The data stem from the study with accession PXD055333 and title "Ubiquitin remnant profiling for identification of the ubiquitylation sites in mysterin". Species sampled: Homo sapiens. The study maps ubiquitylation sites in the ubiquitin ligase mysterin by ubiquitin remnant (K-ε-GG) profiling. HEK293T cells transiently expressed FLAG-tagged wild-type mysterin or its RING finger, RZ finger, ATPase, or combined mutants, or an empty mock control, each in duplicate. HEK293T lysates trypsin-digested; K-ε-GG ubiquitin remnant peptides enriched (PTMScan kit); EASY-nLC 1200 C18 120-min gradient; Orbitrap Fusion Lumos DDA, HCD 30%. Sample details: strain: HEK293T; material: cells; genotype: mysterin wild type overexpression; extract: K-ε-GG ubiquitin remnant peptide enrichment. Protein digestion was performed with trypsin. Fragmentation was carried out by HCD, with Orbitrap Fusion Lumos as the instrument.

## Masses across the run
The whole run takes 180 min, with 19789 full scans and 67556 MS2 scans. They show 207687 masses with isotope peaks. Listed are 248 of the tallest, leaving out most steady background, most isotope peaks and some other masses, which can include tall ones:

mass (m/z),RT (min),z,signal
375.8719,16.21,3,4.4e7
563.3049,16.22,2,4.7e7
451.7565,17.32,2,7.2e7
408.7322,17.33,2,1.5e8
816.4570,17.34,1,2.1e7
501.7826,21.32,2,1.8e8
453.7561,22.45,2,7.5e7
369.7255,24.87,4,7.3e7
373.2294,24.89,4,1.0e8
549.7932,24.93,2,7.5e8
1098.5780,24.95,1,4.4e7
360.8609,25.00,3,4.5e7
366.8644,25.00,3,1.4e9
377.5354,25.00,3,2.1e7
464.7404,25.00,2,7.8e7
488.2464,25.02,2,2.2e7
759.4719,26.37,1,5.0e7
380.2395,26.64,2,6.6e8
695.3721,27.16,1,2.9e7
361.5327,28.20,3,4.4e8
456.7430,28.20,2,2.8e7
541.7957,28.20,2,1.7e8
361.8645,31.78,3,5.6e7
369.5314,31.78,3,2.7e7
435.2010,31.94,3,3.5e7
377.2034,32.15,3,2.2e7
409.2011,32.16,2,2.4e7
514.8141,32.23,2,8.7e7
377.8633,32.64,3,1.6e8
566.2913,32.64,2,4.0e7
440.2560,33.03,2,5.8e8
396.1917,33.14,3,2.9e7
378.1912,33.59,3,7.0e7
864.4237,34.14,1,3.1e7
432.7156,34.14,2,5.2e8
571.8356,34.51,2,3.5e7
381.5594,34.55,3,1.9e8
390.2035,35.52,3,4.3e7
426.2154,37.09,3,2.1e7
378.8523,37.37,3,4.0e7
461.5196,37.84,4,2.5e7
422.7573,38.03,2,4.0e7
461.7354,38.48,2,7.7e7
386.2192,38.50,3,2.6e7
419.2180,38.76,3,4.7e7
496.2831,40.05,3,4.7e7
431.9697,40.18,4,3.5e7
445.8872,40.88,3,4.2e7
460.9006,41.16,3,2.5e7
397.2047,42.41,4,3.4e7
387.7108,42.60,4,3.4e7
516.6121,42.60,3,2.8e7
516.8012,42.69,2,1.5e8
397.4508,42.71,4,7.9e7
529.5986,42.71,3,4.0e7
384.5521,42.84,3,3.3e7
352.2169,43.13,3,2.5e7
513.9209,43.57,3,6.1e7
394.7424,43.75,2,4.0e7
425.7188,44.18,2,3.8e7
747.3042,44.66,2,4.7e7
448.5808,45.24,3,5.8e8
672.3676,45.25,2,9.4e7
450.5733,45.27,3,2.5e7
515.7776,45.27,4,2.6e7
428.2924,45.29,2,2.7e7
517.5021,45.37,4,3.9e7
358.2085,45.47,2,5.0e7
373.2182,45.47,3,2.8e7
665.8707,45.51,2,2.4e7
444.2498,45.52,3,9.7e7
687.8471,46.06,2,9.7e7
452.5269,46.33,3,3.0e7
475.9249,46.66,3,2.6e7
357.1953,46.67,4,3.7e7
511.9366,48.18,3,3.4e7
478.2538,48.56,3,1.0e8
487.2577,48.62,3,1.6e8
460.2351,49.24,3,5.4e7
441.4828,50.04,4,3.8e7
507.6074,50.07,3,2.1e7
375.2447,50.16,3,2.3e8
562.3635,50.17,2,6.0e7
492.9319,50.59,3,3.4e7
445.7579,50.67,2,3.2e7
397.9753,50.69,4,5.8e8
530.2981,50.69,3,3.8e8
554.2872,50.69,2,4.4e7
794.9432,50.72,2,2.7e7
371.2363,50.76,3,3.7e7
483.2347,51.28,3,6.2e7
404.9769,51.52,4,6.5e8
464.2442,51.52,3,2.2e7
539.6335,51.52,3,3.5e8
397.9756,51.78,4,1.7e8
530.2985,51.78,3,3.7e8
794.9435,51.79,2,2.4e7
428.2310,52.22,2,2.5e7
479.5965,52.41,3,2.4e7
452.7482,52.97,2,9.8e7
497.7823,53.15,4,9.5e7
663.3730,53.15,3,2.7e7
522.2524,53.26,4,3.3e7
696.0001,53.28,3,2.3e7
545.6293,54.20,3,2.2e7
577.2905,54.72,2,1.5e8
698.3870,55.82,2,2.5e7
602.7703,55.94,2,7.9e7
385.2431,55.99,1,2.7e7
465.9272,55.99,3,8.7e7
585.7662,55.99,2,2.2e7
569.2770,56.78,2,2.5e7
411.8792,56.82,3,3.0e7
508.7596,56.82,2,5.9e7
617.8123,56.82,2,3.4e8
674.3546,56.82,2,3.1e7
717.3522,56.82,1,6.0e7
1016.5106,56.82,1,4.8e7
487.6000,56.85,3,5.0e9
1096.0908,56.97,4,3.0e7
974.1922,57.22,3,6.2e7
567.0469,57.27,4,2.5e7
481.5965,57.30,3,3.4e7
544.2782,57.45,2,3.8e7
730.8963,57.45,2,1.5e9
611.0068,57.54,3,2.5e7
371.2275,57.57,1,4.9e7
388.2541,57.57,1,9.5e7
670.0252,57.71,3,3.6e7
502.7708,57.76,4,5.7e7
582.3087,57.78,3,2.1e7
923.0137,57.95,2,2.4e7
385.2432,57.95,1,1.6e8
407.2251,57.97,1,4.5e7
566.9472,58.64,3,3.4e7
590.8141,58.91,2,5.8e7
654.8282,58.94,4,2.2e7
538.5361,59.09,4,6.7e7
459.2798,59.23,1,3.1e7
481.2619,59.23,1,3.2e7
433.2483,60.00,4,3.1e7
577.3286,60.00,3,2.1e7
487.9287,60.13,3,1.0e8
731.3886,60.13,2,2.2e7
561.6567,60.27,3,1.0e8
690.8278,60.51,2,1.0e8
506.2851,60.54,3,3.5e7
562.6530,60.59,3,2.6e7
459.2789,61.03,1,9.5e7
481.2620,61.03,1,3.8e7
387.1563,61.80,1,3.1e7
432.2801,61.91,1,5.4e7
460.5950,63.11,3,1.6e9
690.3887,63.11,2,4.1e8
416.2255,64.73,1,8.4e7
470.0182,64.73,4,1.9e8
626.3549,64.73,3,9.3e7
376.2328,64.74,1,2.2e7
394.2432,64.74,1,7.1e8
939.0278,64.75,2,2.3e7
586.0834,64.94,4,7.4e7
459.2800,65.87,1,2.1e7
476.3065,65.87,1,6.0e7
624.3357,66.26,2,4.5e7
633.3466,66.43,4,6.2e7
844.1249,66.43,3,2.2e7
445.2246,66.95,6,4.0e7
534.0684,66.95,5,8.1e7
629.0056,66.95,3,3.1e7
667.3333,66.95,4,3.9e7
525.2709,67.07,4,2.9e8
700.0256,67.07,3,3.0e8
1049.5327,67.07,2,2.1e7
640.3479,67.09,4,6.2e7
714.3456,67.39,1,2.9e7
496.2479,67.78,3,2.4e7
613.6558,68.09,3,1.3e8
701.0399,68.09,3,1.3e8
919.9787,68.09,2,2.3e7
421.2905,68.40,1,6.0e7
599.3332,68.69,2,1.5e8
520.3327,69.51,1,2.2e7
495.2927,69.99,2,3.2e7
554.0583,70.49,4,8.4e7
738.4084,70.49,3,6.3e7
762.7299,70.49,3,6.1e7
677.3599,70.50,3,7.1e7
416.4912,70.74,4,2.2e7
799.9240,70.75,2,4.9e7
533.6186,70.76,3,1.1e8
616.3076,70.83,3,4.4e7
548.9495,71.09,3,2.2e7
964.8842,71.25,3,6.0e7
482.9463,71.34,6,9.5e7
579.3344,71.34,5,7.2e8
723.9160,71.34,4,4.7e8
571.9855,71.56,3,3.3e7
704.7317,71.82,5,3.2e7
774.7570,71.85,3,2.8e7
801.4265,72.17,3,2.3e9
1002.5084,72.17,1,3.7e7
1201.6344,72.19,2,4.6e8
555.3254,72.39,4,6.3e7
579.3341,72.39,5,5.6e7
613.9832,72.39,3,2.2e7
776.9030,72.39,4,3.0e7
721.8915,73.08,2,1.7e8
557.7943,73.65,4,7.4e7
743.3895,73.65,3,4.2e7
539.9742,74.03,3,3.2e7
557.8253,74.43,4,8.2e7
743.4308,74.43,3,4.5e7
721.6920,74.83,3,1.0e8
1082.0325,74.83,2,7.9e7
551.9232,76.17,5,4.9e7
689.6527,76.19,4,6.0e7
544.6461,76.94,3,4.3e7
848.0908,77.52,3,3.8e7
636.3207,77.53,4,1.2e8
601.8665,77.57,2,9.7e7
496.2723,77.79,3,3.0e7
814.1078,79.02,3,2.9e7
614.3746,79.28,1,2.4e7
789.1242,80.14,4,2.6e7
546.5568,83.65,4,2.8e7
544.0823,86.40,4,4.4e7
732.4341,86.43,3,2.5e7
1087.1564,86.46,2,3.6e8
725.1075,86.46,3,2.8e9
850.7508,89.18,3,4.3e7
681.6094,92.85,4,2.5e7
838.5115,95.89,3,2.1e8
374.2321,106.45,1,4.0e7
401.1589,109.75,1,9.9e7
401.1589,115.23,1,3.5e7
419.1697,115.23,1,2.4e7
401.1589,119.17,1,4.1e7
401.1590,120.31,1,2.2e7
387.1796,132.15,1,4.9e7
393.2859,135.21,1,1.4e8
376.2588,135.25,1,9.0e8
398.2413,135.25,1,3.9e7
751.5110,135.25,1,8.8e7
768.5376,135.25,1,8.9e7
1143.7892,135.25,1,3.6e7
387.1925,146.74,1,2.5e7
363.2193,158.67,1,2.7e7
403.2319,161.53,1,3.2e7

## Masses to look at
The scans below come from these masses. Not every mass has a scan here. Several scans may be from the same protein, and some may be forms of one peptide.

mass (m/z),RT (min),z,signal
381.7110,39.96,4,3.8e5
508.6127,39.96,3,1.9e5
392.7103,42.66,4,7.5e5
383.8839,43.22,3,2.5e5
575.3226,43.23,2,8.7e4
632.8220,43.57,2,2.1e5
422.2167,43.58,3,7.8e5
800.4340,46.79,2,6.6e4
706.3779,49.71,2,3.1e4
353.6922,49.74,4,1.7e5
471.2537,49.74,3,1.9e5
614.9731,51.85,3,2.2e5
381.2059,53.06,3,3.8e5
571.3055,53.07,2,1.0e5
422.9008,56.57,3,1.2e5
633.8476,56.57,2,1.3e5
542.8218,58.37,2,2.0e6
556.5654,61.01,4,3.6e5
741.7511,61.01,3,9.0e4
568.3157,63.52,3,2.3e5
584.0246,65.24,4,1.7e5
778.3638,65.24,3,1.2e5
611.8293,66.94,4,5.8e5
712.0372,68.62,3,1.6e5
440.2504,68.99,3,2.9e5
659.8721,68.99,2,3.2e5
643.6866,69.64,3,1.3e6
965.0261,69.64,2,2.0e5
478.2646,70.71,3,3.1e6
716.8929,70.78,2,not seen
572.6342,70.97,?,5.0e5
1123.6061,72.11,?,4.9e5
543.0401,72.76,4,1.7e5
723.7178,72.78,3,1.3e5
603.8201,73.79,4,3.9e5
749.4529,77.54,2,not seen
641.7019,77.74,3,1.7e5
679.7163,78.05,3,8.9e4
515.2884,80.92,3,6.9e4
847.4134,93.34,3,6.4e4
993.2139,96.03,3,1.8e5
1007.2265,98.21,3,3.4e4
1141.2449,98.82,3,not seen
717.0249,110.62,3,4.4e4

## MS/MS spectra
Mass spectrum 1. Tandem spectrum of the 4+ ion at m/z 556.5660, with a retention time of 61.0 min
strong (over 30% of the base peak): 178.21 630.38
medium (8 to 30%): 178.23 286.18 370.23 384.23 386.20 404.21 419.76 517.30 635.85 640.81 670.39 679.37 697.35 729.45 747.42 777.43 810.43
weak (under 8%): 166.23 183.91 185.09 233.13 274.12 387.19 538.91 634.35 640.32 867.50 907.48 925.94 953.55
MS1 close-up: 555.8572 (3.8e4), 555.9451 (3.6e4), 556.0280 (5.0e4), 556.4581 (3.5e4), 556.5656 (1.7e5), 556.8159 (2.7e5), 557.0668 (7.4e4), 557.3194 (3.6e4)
Rank 1: APLKPYPVSPSDK[GG]VLIQEK [99%]
Source protein: Isoleucine--tRNA ligase, cytoplasmic (IARS1, P41252)
Peak identities: y_3 (404.21), y_4 (517.30), y_5 (630.38), y_6 (729.45), y_10++ (635.85), y_11++ (679.37), y_13++ (777.43), y_15++ (907.48), b_6 (670.39), b_7++ (384.23), b_9 (953.55), y_3-H2O (386.20), y_3-NH3 (387.19), int. SP (185.09)

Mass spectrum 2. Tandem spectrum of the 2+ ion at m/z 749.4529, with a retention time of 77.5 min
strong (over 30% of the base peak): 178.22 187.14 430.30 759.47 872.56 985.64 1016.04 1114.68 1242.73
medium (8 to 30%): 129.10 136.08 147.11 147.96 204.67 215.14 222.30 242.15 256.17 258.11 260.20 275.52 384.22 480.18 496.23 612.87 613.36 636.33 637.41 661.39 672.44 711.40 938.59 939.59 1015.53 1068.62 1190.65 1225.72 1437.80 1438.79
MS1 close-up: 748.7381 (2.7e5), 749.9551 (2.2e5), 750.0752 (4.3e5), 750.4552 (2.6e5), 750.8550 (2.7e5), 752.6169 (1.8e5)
Rank 1: AALQELLSK[GG]GLIK [99%]
Source protein: Small ribosomal subunit protein eS25 (RPS25, P62851)
Peak identities: y_1 (147.11), y_2 (260.20), y_4 (430.30), y_5 (672.44), y_6 (759.47), y_7 (872.56), y_8 (985.64), y_9 (1114.68), y_10 (1242.73), b_3 (256.17), b_4 (384.22), y_1-H2O (129.10), y_10-NH3 (1225.72), y_10-H2O++ (612.87), y_10-NH3++ (613.36), b_5-NH3 (496.23), int. LQ (242.15), int. QE (258.11)

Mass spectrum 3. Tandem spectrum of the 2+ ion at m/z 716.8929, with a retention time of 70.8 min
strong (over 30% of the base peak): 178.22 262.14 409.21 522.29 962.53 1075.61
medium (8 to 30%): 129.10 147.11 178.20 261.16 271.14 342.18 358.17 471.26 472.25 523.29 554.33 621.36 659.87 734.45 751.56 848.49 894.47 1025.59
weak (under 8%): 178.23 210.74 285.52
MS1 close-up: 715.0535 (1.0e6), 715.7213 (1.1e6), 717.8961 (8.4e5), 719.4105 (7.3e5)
Rank 1: DK[GG]LNNLVLFDK [99%]
Source protein: Small ribosomal subunit protein eS25 (RPS25, P62851)
Peak identities: y_1 (147.11), y_2 (262.14), y_3 (409.21), y_4 (522.29), y_5 (621.36), y_6 (734.45), y_7 (848.49), y_8 (962.53), y_9 (1075.61), b_2 (358.17), b_3 (471.26), y_1-H2O (129.10), b_7-NH3 (894.47), int. LNN (342.18)

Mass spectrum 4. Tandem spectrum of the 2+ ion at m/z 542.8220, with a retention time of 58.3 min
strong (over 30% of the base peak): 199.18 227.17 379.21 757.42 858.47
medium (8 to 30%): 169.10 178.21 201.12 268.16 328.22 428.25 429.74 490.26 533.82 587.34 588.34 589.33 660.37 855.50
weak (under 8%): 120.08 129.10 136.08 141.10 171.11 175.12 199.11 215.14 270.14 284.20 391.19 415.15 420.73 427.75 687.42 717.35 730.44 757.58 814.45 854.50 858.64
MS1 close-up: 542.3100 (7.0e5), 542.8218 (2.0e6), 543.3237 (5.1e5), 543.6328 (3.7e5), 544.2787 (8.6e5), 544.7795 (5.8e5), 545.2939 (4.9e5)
Rank 1: LITPAVVSER [99%]
Source protein: Small ribosomal subunit protein eS25 (RPS25, P62851)
Peak identities: y_1 (175.12), y_3 (391.19), y_4 (490.26), y_5 (589.33), y_6 (660.37), y_7 (757.42), y_7++ (379.21), y_8 (858.47), y_8++ (429.74), b_2 (227.17), b_3 (328.22), y_8-H2O++ (420.73), a_2 (199.18), precursor-H2O++ (533.82), int. PA-CO (141.10), int. PA (169.10), int. AV (171.11), int. TP (199.11), int. IT (215.14), int. PAV (268.16), int. TPA (270.14)

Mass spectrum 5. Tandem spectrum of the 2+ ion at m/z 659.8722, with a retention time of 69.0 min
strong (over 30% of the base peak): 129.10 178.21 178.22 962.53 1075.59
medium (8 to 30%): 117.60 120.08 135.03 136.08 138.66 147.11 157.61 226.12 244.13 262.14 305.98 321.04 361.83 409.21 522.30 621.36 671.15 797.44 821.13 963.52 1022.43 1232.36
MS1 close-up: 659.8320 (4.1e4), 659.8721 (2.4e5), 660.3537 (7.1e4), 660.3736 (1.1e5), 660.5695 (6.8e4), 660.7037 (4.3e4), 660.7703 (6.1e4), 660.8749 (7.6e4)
Compared with scan 3, the neutral mass is about 114.04 Da lighter. Shared peaks include that scan's y_1, y_2, y_3, y_4, y_5, y_8 and y_9. Shifted by that mass: scan 3's b_2 to 244.13.
Rank 1: DKLNNLVLFDK [99%]
Source protein: Small ribosomal subunit protein eS25 (RPS25, P62851)
Peak identities: y_1 (147.11), y_2 (262.14), y_3 (409.21), y_4 (522.30), y_5 (621.36), y_8 (962.53), y_9 (1075.59), b_2 (244.13), b_7 (797.44), y_1-H2O (129.10), b_2-H2O (226.12), imm. F (120.08)

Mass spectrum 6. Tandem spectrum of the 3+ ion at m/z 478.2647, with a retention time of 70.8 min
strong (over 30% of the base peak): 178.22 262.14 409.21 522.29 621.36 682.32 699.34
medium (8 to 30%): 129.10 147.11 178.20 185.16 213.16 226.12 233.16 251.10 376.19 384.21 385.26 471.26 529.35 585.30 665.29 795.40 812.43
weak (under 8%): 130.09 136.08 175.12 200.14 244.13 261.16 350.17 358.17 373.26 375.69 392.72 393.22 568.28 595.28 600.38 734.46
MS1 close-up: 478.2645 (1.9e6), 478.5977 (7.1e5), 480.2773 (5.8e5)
Same neutral mass as scan 3, in a different charge state and at about the same time. Recurring here: scan 3's b_2, b_3, y_1, y_2, y_3, y_4, y_5 and y_6.
Rank 1: DK[GG]LNNLVLFDK [99%]
Source protein: Small ribosomal subunit protein eS25 (RPS25, P62851)
Peak identities: y_1 (147.11), y_2 (262.14), y_3 (409.21), y_4 (522.29), y_5 (621.36), y_6 (734.46), b_2 (358.17), b_3 (471.26), b_4 (585.30), b_5 (699.34), b_5++ (350.17), b_6 (812.43), y_1-H2O (129.10), y_1-NH3 (130.09), y_2-H2O (244.13), b_4-NH3 (568.28), b_5-NH3 (682.32), b_6-NH3 (795.40), int. LV-CO (185.16), int. LV (213.16), int. LF-CO (233.16), int. LF (261.16), int. LFD (376.19)

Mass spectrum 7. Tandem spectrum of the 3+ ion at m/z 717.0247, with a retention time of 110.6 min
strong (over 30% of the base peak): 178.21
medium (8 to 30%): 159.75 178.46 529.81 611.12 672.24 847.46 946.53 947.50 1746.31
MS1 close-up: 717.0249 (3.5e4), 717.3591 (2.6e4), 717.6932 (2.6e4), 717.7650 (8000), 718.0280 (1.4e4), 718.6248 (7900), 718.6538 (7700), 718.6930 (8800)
Rank 1: GTGLDEAMEWLVETLK[GG]SR [60%]
Source protein: ADP-ribosylation factor-like protein 1 (ARL1, P40616), if the peptide is right
Peak identities: y_6 (847.46), y_7 (946.53)

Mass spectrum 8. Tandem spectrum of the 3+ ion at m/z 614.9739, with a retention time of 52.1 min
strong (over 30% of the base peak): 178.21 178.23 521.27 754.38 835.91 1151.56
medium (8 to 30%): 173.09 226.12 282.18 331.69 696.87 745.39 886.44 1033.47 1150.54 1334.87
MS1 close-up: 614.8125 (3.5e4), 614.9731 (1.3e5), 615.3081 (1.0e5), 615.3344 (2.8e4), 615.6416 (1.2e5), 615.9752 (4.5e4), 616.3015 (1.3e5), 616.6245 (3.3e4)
Rank 1: ATYDKLC[Carbamidomethyl]K[GG]EVPNYK [55%]; or ATYDK[GG]LC[Carbamidomethyl]KEVPNYK [35%]
The doubt is over which residue is modified.
Source protein: Small ribosomal subunit protein eS25 (RPS25, P62851)
Peak identities, taking the likeliest candidate: y_4 (521.27), y_8 (1151.56), y_10++ (696.87), y_11++ (754.38), y_12++ (835.91), y_13++ (886.44), b_2 (173.09)

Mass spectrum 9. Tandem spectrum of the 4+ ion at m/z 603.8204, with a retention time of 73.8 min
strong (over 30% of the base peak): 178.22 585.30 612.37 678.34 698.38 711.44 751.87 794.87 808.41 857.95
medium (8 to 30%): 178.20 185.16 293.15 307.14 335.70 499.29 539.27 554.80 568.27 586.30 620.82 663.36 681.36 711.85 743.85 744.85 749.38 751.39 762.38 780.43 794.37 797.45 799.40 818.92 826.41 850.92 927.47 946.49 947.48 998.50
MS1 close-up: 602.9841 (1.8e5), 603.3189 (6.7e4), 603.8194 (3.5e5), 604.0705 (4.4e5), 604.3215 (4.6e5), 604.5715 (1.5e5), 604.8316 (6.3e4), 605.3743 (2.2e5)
Rank 1: DKLNNLVLFDK[GG]ATYDKLC[Carbamidomethyl]K [99%]
Source protein: Small ribosomal subunit protein eS25 (RPS25, P62851)
Peak identities: y_2 (307.14), y_5 (663.36), y_6 (826.41), y_7 (927.47), y_8 (998.50), y_9++ (620.82), y_10++ (678.34), y_11++ (751.87), y_12++ (808.41), y_12+++ (539.27), y_13++ (857.95), b_5 (585.30), b_5++ (293.15), b_6 (698.38), b_7 (797.45), y_12-H2O++ (799.40), b_5-NH3 (568.27), b_6-NH3 (681.36), b_7-NH3 (780.43)

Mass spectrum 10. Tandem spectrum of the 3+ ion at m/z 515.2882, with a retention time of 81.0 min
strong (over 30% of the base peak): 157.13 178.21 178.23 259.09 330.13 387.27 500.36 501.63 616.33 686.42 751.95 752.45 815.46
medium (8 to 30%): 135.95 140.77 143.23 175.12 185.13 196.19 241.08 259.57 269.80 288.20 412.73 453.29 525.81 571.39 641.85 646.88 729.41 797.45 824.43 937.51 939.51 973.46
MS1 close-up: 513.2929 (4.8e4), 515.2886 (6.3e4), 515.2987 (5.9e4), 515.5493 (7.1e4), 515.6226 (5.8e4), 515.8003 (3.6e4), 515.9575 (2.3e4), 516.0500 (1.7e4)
Rank 1: K[GG]MELLEDALVLR [99%]
Source protein: Synaptosomal-associated protein 47 (SNAP47, Q5SQN1)
Peak identities: y_1 (175.12), y_2 (288.20), y_3 (387.27), y_4 (500.36), y_5 (571.39), y_6 (686.42), y_7 (815.46), b_5 (729.41), b_7 (973.46), y_7-H2O (797.45)

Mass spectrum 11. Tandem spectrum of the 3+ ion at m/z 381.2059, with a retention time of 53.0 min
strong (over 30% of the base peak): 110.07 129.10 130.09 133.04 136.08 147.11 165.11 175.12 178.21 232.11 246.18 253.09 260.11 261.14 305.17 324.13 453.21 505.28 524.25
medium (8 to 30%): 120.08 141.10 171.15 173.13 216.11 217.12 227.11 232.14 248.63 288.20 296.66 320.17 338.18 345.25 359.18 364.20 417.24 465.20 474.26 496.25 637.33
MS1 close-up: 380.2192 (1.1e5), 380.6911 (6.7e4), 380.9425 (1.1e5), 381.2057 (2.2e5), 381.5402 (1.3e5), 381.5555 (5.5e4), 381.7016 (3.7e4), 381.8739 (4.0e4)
Rank 1: SLHDALC[Carbamidomethyl]VVK [99%]
Source protein: T-complex protein 1 subunit alpha (TCP1, P17987)
Peak identities: y_1 (147.11), y_2 (246.18), y_3 (345.25), y_3++ (173.13), y_4 (505.28), b_3 (338.18), b_4 (453.21), b_4++ (227.11), b_5 (524.25), b_6 (637.33), y_1-H2O (129.10), y_1-NH3 (130.09), b_3-H2O (320.17), a_5 (496.25), int. C[Carbamidomethyl]V-CO (232.11), int. HD (253.09), int. C[Carbamidomethyl]V (260.11), int. HDA (324.13), int. C[Carbamidomethyl]VV (359.18), imm. H (110.07), imm. C(cam) (133.04)

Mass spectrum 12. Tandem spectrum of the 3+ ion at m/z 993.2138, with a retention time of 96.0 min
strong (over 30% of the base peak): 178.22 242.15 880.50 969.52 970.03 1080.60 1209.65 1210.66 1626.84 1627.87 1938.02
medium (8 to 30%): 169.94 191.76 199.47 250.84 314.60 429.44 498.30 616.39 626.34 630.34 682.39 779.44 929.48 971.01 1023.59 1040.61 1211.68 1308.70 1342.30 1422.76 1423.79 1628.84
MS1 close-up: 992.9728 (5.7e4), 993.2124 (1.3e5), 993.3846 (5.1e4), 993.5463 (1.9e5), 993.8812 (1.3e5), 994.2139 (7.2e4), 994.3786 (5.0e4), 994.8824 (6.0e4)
Rank 1: LQVGEVVTTIPTIGFNVETVTYK[GG]NLK [90%]
Source protein: ADP-ribosylation factor-like protein 1 (ARL1, P40616)
Peak identities: y_4 (616.39), y_5 (779.44), y_6 (880.50), y_8 (1080.60), y_9 (1209.65), y_10 (1308.70), y_11 (1422.76), y_13 (1626.84), y_16 (1938.02), y_16++ (969.52), b_2 (242.15), b_6 (626.34), b_10 (1040.61), y_25-H2O++ (1423.79), b_10-NH3 (1023.59), y_16++ M+1 (970.03), y_9 M+1 (1210.66)

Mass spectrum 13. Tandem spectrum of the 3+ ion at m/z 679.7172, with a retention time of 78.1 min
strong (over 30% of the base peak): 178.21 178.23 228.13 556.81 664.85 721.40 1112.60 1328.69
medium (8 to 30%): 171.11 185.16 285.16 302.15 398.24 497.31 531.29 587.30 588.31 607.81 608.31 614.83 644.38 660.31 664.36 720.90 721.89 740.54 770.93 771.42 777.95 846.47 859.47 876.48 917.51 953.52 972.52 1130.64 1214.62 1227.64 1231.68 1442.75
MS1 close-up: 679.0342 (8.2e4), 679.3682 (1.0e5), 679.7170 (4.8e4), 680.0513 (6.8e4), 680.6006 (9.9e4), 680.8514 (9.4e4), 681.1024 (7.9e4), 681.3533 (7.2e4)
Rank 1: LGVQVVITDPEK[GG]LDQIR [99%]
Source protein: T-complex protein 1 subunit alpha (TCP1, P17987)
Peak identities: y_4 (531.29), y_5 (644.38), y_8 (1112.60), y_8++ (556.81), y_9 (1227.64), y_10 (1328.69), y_10++ (664.85), y_11++ (721.40), y_12++ (770.93), b_2 (171.11), b_4 (398.24), b_5 (497.31), y_16-H2O++ (953.52), int. VQ (228.13), int. GVQ (285.16)

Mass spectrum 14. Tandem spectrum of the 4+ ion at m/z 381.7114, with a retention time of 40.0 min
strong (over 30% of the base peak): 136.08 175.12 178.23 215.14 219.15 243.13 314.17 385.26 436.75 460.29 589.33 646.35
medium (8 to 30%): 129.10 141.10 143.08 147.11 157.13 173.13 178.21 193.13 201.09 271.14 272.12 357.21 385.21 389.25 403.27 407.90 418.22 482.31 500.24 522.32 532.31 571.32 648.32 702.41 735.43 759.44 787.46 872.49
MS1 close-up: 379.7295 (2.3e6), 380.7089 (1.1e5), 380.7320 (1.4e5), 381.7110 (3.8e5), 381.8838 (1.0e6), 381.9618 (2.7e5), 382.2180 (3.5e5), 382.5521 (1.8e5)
Rank 1: FVYK[GG]HNVHPLR [99%]
Source protein: Solute carrier family 35 member F6 (SLC35F6, Q8N357)
Peak identities: y_1 (175.12), y_3 (385.26), y_3++ (193.13), y_4 (522.32), y_6 (735.43), y_7 (872.49), y_7++ (436.75), a_2 (219.15), imm. Y (136.08)

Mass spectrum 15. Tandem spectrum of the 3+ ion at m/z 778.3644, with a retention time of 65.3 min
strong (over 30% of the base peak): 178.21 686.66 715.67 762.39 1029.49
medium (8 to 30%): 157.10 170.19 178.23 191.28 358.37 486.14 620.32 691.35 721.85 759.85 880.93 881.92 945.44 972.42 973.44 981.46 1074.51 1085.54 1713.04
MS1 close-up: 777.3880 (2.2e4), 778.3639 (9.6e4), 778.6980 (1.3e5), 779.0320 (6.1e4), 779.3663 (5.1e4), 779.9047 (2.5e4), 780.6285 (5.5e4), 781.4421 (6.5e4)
Rank 1: TSSPAEK[GG]SC[Carbamidomethyl]SVWHAASGLMGR [90%]
Source protein: Synaptosomal-associated protein 47 (SNAP47, Q5SQN1)
Peak identities: y_6 (620.32), y_7 (691.35), y_8 (762.39), y_10 (1085.54), y_14++ (759.85), y_15++ (880.93), y_16++ (945.44), y_18++ (1029.49), y_18+++ (686.66), y_19+++ (715.67)

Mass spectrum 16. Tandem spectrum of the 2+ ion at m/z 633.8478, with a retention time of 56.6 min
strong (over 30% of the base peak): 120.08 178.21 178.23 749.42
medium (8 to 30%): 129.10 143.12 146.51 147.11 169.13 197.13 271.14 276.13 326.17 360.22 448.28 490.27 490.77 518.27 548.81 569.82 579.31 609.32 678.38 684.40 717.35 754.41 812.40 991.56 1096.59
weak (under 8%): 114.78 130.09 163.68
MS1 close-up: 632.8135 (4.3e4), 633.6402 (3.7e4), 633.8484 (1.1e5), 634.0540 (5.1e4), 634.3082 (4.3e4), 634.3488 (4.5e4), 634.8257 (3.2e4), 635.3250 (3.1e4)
Rank 1: GAFK[GG]AVMTSIK [99%]
Source protein: Isoleucine--tRNA ligase, cytoplasmic (IARS1, P41252)
Peak identities: y_1 (147.11), y_4 (448.28), y_5 (579.31), y_6 (678.38), y_7 (749.42), y_8 (991.56), y_9++ (569.82), b_3 (276.13), b_4 (518.27), y_1-H2O (129.10), y_1-NH3 (130.09), imm. F (120.08)

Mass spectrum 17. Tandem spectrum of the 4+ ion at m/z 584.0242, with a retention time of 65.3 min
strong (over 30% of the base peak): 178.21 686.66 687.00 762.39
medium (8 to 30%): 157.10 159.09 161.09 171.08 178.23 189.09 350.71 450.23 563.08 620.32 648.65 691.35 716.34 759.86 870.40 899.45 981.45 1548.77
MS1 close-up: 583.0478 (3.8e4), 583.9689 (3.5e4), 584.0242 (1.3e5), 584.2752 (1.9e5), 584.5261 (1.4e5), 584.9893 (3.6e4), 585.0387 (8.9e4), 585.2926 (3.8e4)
Same neutral mass as scan 15, at another charge and at about the same time. Recurring here: scan 15's y_6, y_7, y_8, y_14++ and y_18+++.
Rank 1: TSSPAEK[GG]SC[Carbamidomethyl]SVWHAASGLMGR [90%]
Source protein: Synaptosomal-associated protein 47 (SNAP47, Q5SQN1)
Peak identities: y_6 (620.32), y_7 (691.35), y_8 (762.39), y_9 (899.45), y_9++ (450.23), y_13++ (716.34), y_14++ (759.86), y_18+++ (686.66), b_2 (189.09), b_2-H2O (171.08), a_2 (161.09), imm. W (159.09), y_18+++ M+1 (687.00)

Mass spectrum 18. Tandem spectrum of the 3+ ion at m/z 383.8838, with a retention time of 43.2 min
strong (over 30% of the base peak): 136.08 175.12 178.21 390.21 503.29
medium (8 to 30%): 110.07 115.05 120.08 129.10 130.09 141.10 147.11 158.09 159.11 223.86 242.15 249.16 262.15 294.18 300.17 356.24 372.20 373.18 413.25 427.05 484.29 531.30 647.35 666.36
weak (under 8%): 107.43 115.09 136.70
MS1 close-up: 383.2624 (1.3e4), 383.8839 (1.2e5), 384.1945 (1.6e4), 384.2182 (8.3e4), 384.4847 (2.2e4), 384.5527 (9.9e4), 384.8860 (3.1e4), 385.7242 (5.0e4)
Rank 1: K[GG]GLAYIQSR [99%]
Source protein: TBC1 domain family member 23 (TBC1D23, Q9NUY8)
Peak identities: y_1 (175.12), y_2 (262.15), y_3 (390.21), y_4 (503.29), y_5 (666.36), b_2 (300.17), b_3 (413.25), b_4 (484.29), b_5 (647.35), y_1-NH3 (158.09), y_3-H2O (372.20), y_3-NH3 (373.18), int. IQ (242.15), imm. Y (136.08)

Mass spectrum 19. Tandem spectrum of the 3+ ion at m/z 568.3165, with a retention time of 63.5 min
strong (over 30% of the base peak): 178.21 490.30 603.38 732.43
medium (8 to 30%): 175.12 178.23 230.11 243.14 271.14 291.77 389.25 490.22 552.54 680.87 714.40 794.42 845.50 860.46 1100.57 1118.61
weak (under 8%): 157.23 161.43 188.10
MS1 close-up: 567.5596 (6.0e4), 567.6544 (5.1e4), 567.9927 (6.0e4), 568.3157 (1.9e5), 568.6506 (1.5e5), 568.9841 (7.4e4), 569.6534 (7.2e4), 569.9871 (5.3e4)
Rank 1: TQLK[GG]GSELEITLTR [99%]
Source protein: Isoleucine--tRNA ligase, cytoplasmic (IARS1, P41252)
Peak identities: y_1 (175.12), y_3 (389.25), y_4 (490.30), y_5 (603.38), y_6 (732.43), y_7 (845.50), y_10 (1118.61), y_11++ (680.87), b_2 (230.11), int. EL (243.14)

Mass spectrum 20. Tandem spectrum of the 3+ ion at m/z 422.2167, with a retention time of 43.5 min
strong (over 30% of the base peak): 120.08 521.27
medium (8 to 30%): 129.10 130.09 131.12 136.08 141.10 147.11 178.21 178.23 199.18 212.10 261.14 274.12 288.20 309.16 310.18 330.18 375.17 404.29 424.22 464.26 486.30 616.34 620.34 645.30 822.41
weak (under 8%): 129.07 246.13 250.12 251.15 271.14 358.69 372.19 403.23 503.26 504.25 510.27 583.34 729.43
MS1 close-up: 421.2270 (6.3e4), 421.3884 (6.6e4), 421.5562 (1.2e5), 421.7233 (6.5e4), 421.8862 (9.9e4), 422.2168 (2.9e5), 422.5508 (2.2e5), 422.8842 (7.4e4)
Rank 1: LC[Carbamidomethyl]K[GG]EVPNYK [99%]
Source protein: Small ribosomal subunit protein eS25 (RPS25, P62851)
Peak identities: y_1 (147.11), y_2 (310.18), y_3 (424.22), y_4 (521.27), y_4++ (261.14), y_5 (620.34), b_2 (274.12), b_4 (645.30), y_1-H2O (129.10), y_1-NH3 (130.09), y_4-H2O (503.26), y_4-NH3 (504.25), b_3-NH3++ (250.12), a_2 (246.13), int. PN (212.10), int. K[GG]E (372.19), int. PNY (375.17), imm. Y (136.08)

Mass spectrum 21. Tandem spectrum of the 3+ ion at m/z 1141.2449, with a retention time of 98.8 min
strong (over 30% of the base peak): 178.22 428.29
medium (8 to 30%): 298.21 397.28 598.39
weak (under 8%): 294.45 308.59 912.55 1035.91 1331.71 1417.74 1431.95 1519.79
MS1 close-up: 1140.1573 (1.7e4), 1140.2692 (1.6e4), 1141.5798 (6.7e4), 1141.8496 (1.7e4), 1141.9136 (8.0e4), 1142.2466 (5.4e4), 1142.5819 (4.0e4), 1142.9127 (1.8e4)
Rank 1: AILVVFANK[GG]QDMEQAMTSSEMANSLGLPALK [60%]
Source protein: ADP-ribosylation factor-like protein 1 (ARL1, P40616), if the peptide is right
Peak identities: y_4 (428.29), y_6 (598.39), y_9 (912.55), y_14 (1417.74), b_3 (298.21), b_4 (397.28)

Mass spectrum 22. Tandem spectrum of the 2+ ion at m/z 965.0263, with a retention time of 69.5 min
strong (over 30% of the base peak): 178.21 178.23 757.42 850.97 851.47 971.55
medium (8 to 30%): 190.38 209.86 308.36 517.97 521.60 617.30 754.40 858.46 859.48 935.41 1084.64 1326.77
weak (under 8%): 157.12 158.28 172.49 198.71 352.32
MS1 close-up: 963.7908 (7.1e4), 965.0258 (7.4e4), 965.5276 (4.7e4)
Rank 1: EVPNYK[GG]LITPAVVSER [90%]
Source protein: Small ribosomal subunit protein eS25 (RPS25, P62851)
Peak identities: y_7 (757.42), y_8 (858.46), y_9 (971.55), y_10 (1084.64), y_11 (1326.77), y_14++ (850.97), int. PNYK[GG] (617.30), y_14++ M+1 (851.47)

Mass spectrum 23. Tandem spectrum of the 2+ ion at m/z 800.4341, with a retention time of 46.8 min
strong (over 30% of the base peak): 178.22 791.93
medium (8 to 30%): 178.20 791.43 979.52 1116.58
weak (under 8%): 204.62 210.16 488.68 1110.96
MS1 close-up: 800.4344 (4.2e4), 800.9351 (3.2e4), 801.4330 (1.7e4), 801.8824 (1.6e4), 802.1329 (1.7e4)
Rank 1: QK[GG]IHPTSVISGYR [60%]
Source protein: T-complex protein 1 subunit alpha (TCP1, P17987), if the peptide is right
Peak identities: y_9 (979.52), y_10 (1116.58), precursor-H2O++ (791.43), precursor-NH3++ (791.93)

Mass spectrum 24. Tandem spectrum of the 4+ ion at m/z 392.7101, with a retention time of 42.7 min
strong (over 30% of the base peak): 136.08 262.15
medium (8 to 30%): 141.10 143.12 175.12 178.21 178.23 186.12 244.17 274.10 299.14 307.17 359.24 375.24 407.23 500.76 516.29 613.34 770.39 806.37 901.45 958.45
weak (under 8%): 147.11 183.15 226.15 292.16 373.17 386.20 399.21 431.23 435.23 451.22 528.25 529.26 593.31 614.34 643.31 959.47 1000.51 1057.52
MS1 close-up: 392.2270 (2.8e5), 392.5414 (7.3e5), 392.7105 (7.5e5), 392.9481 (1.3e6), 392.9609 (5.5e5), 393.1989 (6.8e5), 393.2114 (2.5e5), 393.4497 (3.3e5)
Rank 1: SGEVLVNVK[GG]EHSR [99%]
Source protein: Eukaryotic translation initiation factor 3 subunit I (EIF3I, Q13347)
Peak identities: y_1 (175.12), y_2 (262.15), y_3 (399.21), y_4 (528.25), y_5 (770.39), y_6++ (435.23), b_3 (274.10), b_4 (373.17)

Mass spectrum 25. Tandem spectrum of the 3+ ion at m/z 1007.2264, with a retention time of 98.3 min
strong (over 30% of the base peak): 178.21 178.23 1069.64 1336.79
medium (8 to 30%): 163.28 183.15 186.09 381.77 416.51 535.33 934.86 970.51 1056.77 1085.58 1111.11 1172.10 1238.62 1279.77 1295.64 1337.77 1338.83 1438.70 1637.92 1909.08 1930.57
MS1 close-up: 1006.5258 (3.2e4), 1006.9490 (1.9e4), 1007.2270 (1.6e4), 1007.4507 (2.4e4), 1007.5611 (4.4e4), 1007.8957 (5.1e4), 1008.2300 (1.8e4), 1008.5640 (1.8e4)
Rank 1: IVSWSQVGVEPSIMGIGPIPAIK[GG]QAVTK [35%]; or IVSWSQVGVEPSIMGIGPIPAIKQAVTK[GG] [25%]
The doubt is over which residue is modified.
Source protein: Acetyl-CoA acetyltransferase, cytosolic (ACAT2, Q9BWD1), if the peptide is right
Peak identities, taking the likeliest candidate: y_9 (1069.64), y_9++ (535.33), y_11 (1279.77), y_12 (1336.79), y_15 (1637.92), b_10 (1085.58)

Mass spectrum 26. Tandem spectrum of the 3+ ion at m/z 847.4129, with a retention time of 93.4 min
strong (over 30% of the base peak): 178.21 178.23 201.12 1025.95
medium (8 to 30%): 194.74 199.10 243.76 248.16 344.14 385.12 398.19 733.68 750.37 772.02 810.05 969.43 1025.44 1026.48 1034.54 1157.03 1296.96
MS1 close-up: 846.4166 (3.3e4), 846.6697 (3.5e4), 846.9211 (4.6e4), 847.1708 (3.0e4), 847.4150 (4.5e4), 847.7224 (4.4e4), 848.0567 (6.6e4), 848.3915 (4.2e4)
Rank 1: unidentified

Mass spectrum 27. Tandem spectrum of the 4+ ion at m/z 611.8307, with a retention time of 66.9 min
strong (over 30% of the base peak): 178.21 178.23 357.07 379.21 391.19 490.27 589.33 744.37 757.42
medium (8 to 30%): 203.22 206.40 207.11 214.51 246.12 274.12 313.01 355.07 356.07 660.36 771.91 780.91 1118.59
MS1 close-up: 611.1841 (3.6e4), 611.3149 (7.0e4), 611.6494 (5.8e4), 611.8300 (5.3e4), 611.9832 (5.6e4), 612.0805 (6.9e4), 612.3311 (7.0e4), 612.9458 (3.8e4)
Rank 1: LC[Carbamidomethyl]K[GG]EVPNYK[GG]LITPAVVSER [35%]
Source protein: Small ribosomal subunit protein eS25 (RPS25, P62851), if the peptide is right
Peak identities: y_3 (391.19), y_4 (490.27), y_5 (589.33), y_6 (660.36), y_7 (757.42), y_7++ (379.21), b_2 (274.12), b_5 (744.37), a_2 (246.12)

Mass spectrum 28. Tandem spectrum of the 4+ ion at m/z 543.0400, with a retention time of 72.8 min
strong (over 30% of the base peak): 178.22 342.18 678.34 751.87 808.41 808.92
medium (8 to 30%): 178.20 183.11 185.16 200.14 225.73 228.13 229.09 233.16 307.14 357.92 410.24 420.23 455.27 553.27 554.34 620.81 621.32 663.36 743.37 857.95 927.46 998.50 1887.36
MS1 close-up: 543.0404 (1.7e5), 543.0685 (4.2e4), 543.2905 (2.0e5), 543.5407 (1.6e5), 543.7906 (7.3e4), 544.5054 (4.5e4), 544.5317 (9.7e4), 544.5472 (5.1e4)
Compared with scan 9, the neutral mass is about 243.12 Da lighter. Recurring here: scan 9's y_5, y_7, y_8, y_9++, y_10++, y_11++, y_12++ and y_13++. Shifted by that mass: that scan's b_5 to 342.18 (b_3 here), b_6 to 455.27 (b_4 here), b_7 to 554.34 (b_5 here).
Rank 1: LNNLVLFDK[GG]ATYDKLC[Carbamidomethyl]K [99%]
Source protein: Small ribosomal subunit protein eS25 (RPS25, P62851)
Peak identities: y_2 (307.14), y_3 (420.23), y_5 (663.36), y_7 (927.46), y_8 (998.50), y_9++ (620.81), y_10++ (678.34), y_11++ (751.87), y_12++ (808.41), y_13++ (857.95), b_2 (228.13), b_3 (342.18), b_4 (455.27), b_5 (554.34), a_2 (200.14), int. NN (229.09), y_12++ M+1 (808.92)

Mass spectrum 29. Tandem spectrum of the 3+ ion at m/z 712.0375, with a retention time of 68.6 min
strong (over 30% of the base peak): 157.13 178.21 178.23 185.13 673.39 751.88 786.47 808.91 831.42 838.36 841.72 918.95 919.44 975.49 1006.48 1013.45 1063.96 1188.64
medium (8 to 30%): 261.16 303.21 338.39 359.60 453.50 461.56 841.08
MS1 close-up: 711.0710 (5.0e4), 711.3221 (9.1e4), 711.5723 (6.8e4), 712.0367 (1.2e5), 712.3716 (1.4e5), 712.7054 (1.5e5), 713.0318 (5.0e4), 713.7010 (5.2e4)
Rank 1: ALLGYADNQC[Carbamidomethyl]K[GG]LELQGVK [90%]
Source protein: Isoform 2 of Glyoxalase domain-containing protein 4 (GLOD4, Q9HC38-2) (or a close relative)
Peak identities: y_3 (303.21), y_6 (673.39), y_7 (786.47), y_9 (1188.64), y_13++ (808.91), y_15++ (918.95), y_16++ (975.49), b_2 (185.13), a_2 (157.13)

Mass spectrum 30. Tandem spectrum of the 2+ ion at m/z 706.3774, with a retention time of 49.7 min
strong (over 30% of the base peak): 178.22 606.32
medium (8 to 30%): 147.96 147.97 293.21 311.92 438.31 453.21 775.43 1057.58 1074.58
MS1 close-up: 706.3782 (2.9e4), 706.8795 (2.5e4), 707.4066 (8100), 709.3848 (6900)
Rank 1: SLHDALC[Carbamidomethyl]VVK[GG]R [90%]
Source protein: T-complex protein 1 subunit alpha (TCP1, P17987)
Peak identities: y_5 (775.43), y_8 (1074.58), y_9++ (606.32), b_4 (453.21)

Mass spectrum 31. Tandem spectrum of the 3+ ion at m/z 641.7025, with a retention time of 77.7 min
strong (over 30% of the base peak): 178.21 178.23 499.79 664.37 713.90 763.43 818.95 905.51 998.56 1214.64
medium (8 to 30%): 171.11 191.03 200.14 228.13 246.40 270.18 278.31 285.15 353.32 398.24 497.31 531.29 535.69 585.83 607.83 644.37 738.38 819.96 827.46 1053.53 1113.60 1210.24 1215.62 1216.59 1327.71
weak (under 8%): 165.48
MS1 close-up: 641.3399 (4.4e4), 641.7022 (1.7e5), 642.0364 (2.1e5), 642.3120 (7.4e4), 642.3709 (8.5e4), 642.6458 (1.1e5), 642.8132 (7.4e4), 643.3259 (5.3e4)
Relative to scan 13, this peptide measures about 114.04 Da lighter. Shared peaks include scan 13's b_2, b_4, b_5, y_4 and y_5. Moved by the same mass, divided by the ion's charge: that scan's y_8 to 998.56, y_8++ to 499.79, y_9 to 1113.60, y_10 to 1214.64, y_10++ to 607.83.
Rank 1: LGVQVVITDPEKLDQIR [99%]
Source protein: T-complex protein 1 subunit alpha (TCP1, P17987)
Peak identities: y_4 (531.29), y_5 (644.37), y_8 (998.56), y_8++ (499.79), y_9 (1113.60), y_10 (1214.64), y_10++ (607.83), y_11 (1327.71), y_11++ (664.37), y_12++ (713.90), y_13++ (763.43), y_14++ (827.46), y_16++ (905.51), b_2 (171.11), b_3 (270.18), b_4 (398.24), b_5 (497.31), y_14-NH3++ (818.95), int. VQ-CO (200.14), int. VQ (228.13), int. GVQ (285.15)

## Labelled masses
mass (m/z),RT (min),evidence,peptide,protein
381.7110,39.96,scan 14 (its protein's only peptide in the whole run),FVYK[GG]HNVHPLR,SLC35F6 (rests on one peptide)
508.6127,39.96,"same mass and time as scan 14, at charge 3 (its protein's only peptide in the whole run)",FVYK[GG]HNVHPLR,SLC35F6 (rests on one peptide)
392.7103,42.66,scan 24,SGEVLVNVK[GG]EHSR,EIF3I
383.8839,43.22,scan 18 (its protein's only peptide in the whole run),K[GG]GLAYIQSR,TBC1D23 (rests on one peptide)
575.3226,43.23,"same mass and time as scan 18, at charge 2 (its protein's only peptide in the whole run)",K[GG]GLAYIQSR,TBC1D23 (rests on one peptide)
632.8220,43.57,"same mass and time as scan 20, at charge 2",LC[Carbamidomethyl]K[GG]EVPNYK,RPS25
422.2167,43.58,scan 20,LC[Carbamidomethyl]K[GG]EVPNYK,RPS25
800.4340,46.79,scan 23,QK[GG]IHPTSVISGYR (uncertain),"TCP1, if the peptide is right"
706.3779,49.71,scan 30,SLHDALC[Carbamidomethyl]VVK[GG]R,TCP1
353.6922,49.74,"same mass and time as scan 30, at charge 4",SLHDALC[Carbamidomethyl]VVK[GG]R,TCP1
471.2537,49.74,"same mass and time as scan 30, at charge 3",SLHDALC[Carbamidomethyl]VVK[GG]R,TCP1
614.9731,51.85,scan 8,ATYDKLC[Carbamidomethyl]K[GG]EVPNYK (site uncertain),RPS25
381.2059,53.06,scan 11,SLHDALC[Carbamidomethyl]VVK,TCP1
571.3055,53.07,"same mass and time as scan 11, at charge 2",SLHDALC[Carbamidomethyl]VVK,TCP1
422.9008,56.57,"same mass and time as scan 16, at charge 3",GAFK[GG]AVMTSIK,IARS1
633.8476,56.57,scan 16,GAFK[GG]AVMTSIK,IARS1
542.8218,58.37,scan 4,LITPAVVSER,RPS25
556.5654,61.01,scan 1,APLKPYPVSPSDK[GG]VLIQEK,IARS1
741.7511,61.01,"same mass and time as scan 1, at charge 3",APLKPYPVSPSDK[GG]VLIQEK,IARS1
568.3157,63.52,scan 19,TQLK[GG]GSELEITLTR,IARS1
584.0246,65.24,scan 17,TSSPAEK[GG]SC[Carbamidomethyl]SVWHAASGLMGR,SNAP47
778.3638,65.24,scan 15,TSSPAEK[GG]SC[Carbamidomethyl]SVWHAASGLMGR,SNAP47
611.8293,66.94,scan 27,LC[Carbamidomethyl]K[GG]EVPNYK[GG]LITPAVVSER (only a guess),"RPS25, if the peptide is right"
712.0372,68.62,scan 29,ALLGYADNQC[Carbamidomethyl]K[GG]LELQGVK,GLOD4 (or a close relative)
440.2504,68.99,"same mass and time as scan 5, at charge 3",DKLNNLVLFDK,RPS25
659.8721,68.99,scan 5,DKLNNLVLFDK,RPS25
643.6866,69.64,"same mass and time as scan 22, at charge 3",EVPNYK[GG]LITPAVVSER,RPS25
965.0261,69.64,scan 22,EVPNYK[GG]LITPAVVSER,RPS25
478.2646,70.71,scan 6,DK[GG]LNNLVLFDK,RPS25
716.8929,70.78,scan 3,DK[GG]LNNLVLFDK,RPS25
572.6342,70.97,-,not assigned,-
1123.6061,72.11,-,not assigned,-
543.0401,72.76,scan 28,LNNLVLFDK[GG]ATYDKLC[Carbamidomethyl]K,RPS25
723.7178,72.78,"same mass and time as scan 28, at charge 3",LNNLVLFDK[GG]ATYDKLC[Carbamidomethyl]K,RPS25
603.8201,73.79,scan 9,DKLNNLVLFDK[GG]ATYDKLC[Carbamidomethyl]K,RPS25
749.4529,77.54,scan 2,AALQELLSK[GG]GLIK,RPS25
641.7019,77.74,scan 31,LGVQVVITDPEKLDQIR,TCP1
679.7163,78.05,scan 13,LGVQVVITDPEK[GG]LDQIR,TCP1
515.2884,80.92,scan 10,K[GG]MELLEDALVLR,SNAP47
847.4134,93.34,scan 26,not assigned,-
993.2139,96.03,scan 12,LQVGEVVTTIPTIGFNVETVTYK[GG]NLK,ARL1
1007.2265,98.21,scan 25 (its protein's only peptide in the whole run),IVSWSQVGVEPSIMGIGPIPAIK[GG]QAVTK (only a guess),"ACAT2, if the peptide is right (rests on one peptide)"
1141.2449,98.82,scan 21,AILVVFANK[GG]QDMEQAMTSSEMANSLGLPALK (uncertain),"ARL1, if the peptide is right"
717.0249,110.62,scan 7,GTGLDEAMEWLVETLK[GG]SR (uncertain),"ARL1, if the peptide is right"

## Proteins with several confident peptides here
- Scans 1, 16 and 19: 3 peptides of Isoleucine--tRNA ligase, cytoplasmic (IARS1, P41252). These scans cover residues 907-917 and 1039-1071 of its 1262 residues.
- Scans 2, 3, 4, 5, 6, 8, 9, 20, 22 and 28: 8 peptides of Small ribosomal subunit protein eS25 (RPS25, P62851). These scans cover residues 42-76 and 86-98 of its 125 residues. Scan 27 may belong here too.
- Scans 10, 15 and 17: 2 peptides of Synaptosomal-associated protein 47 (SNAP47, Q5SQN1). These scans cover residues 346-357 and 361-381 of its 464 residues.
- Scans 11, 13, 30 and 31: 3 peptides of T-complex protein 1 subunit alpha (TCP1, P17987). These scans cover residues 248-264 and 391-401 of its 556 residues. Scan 23 may belong here too.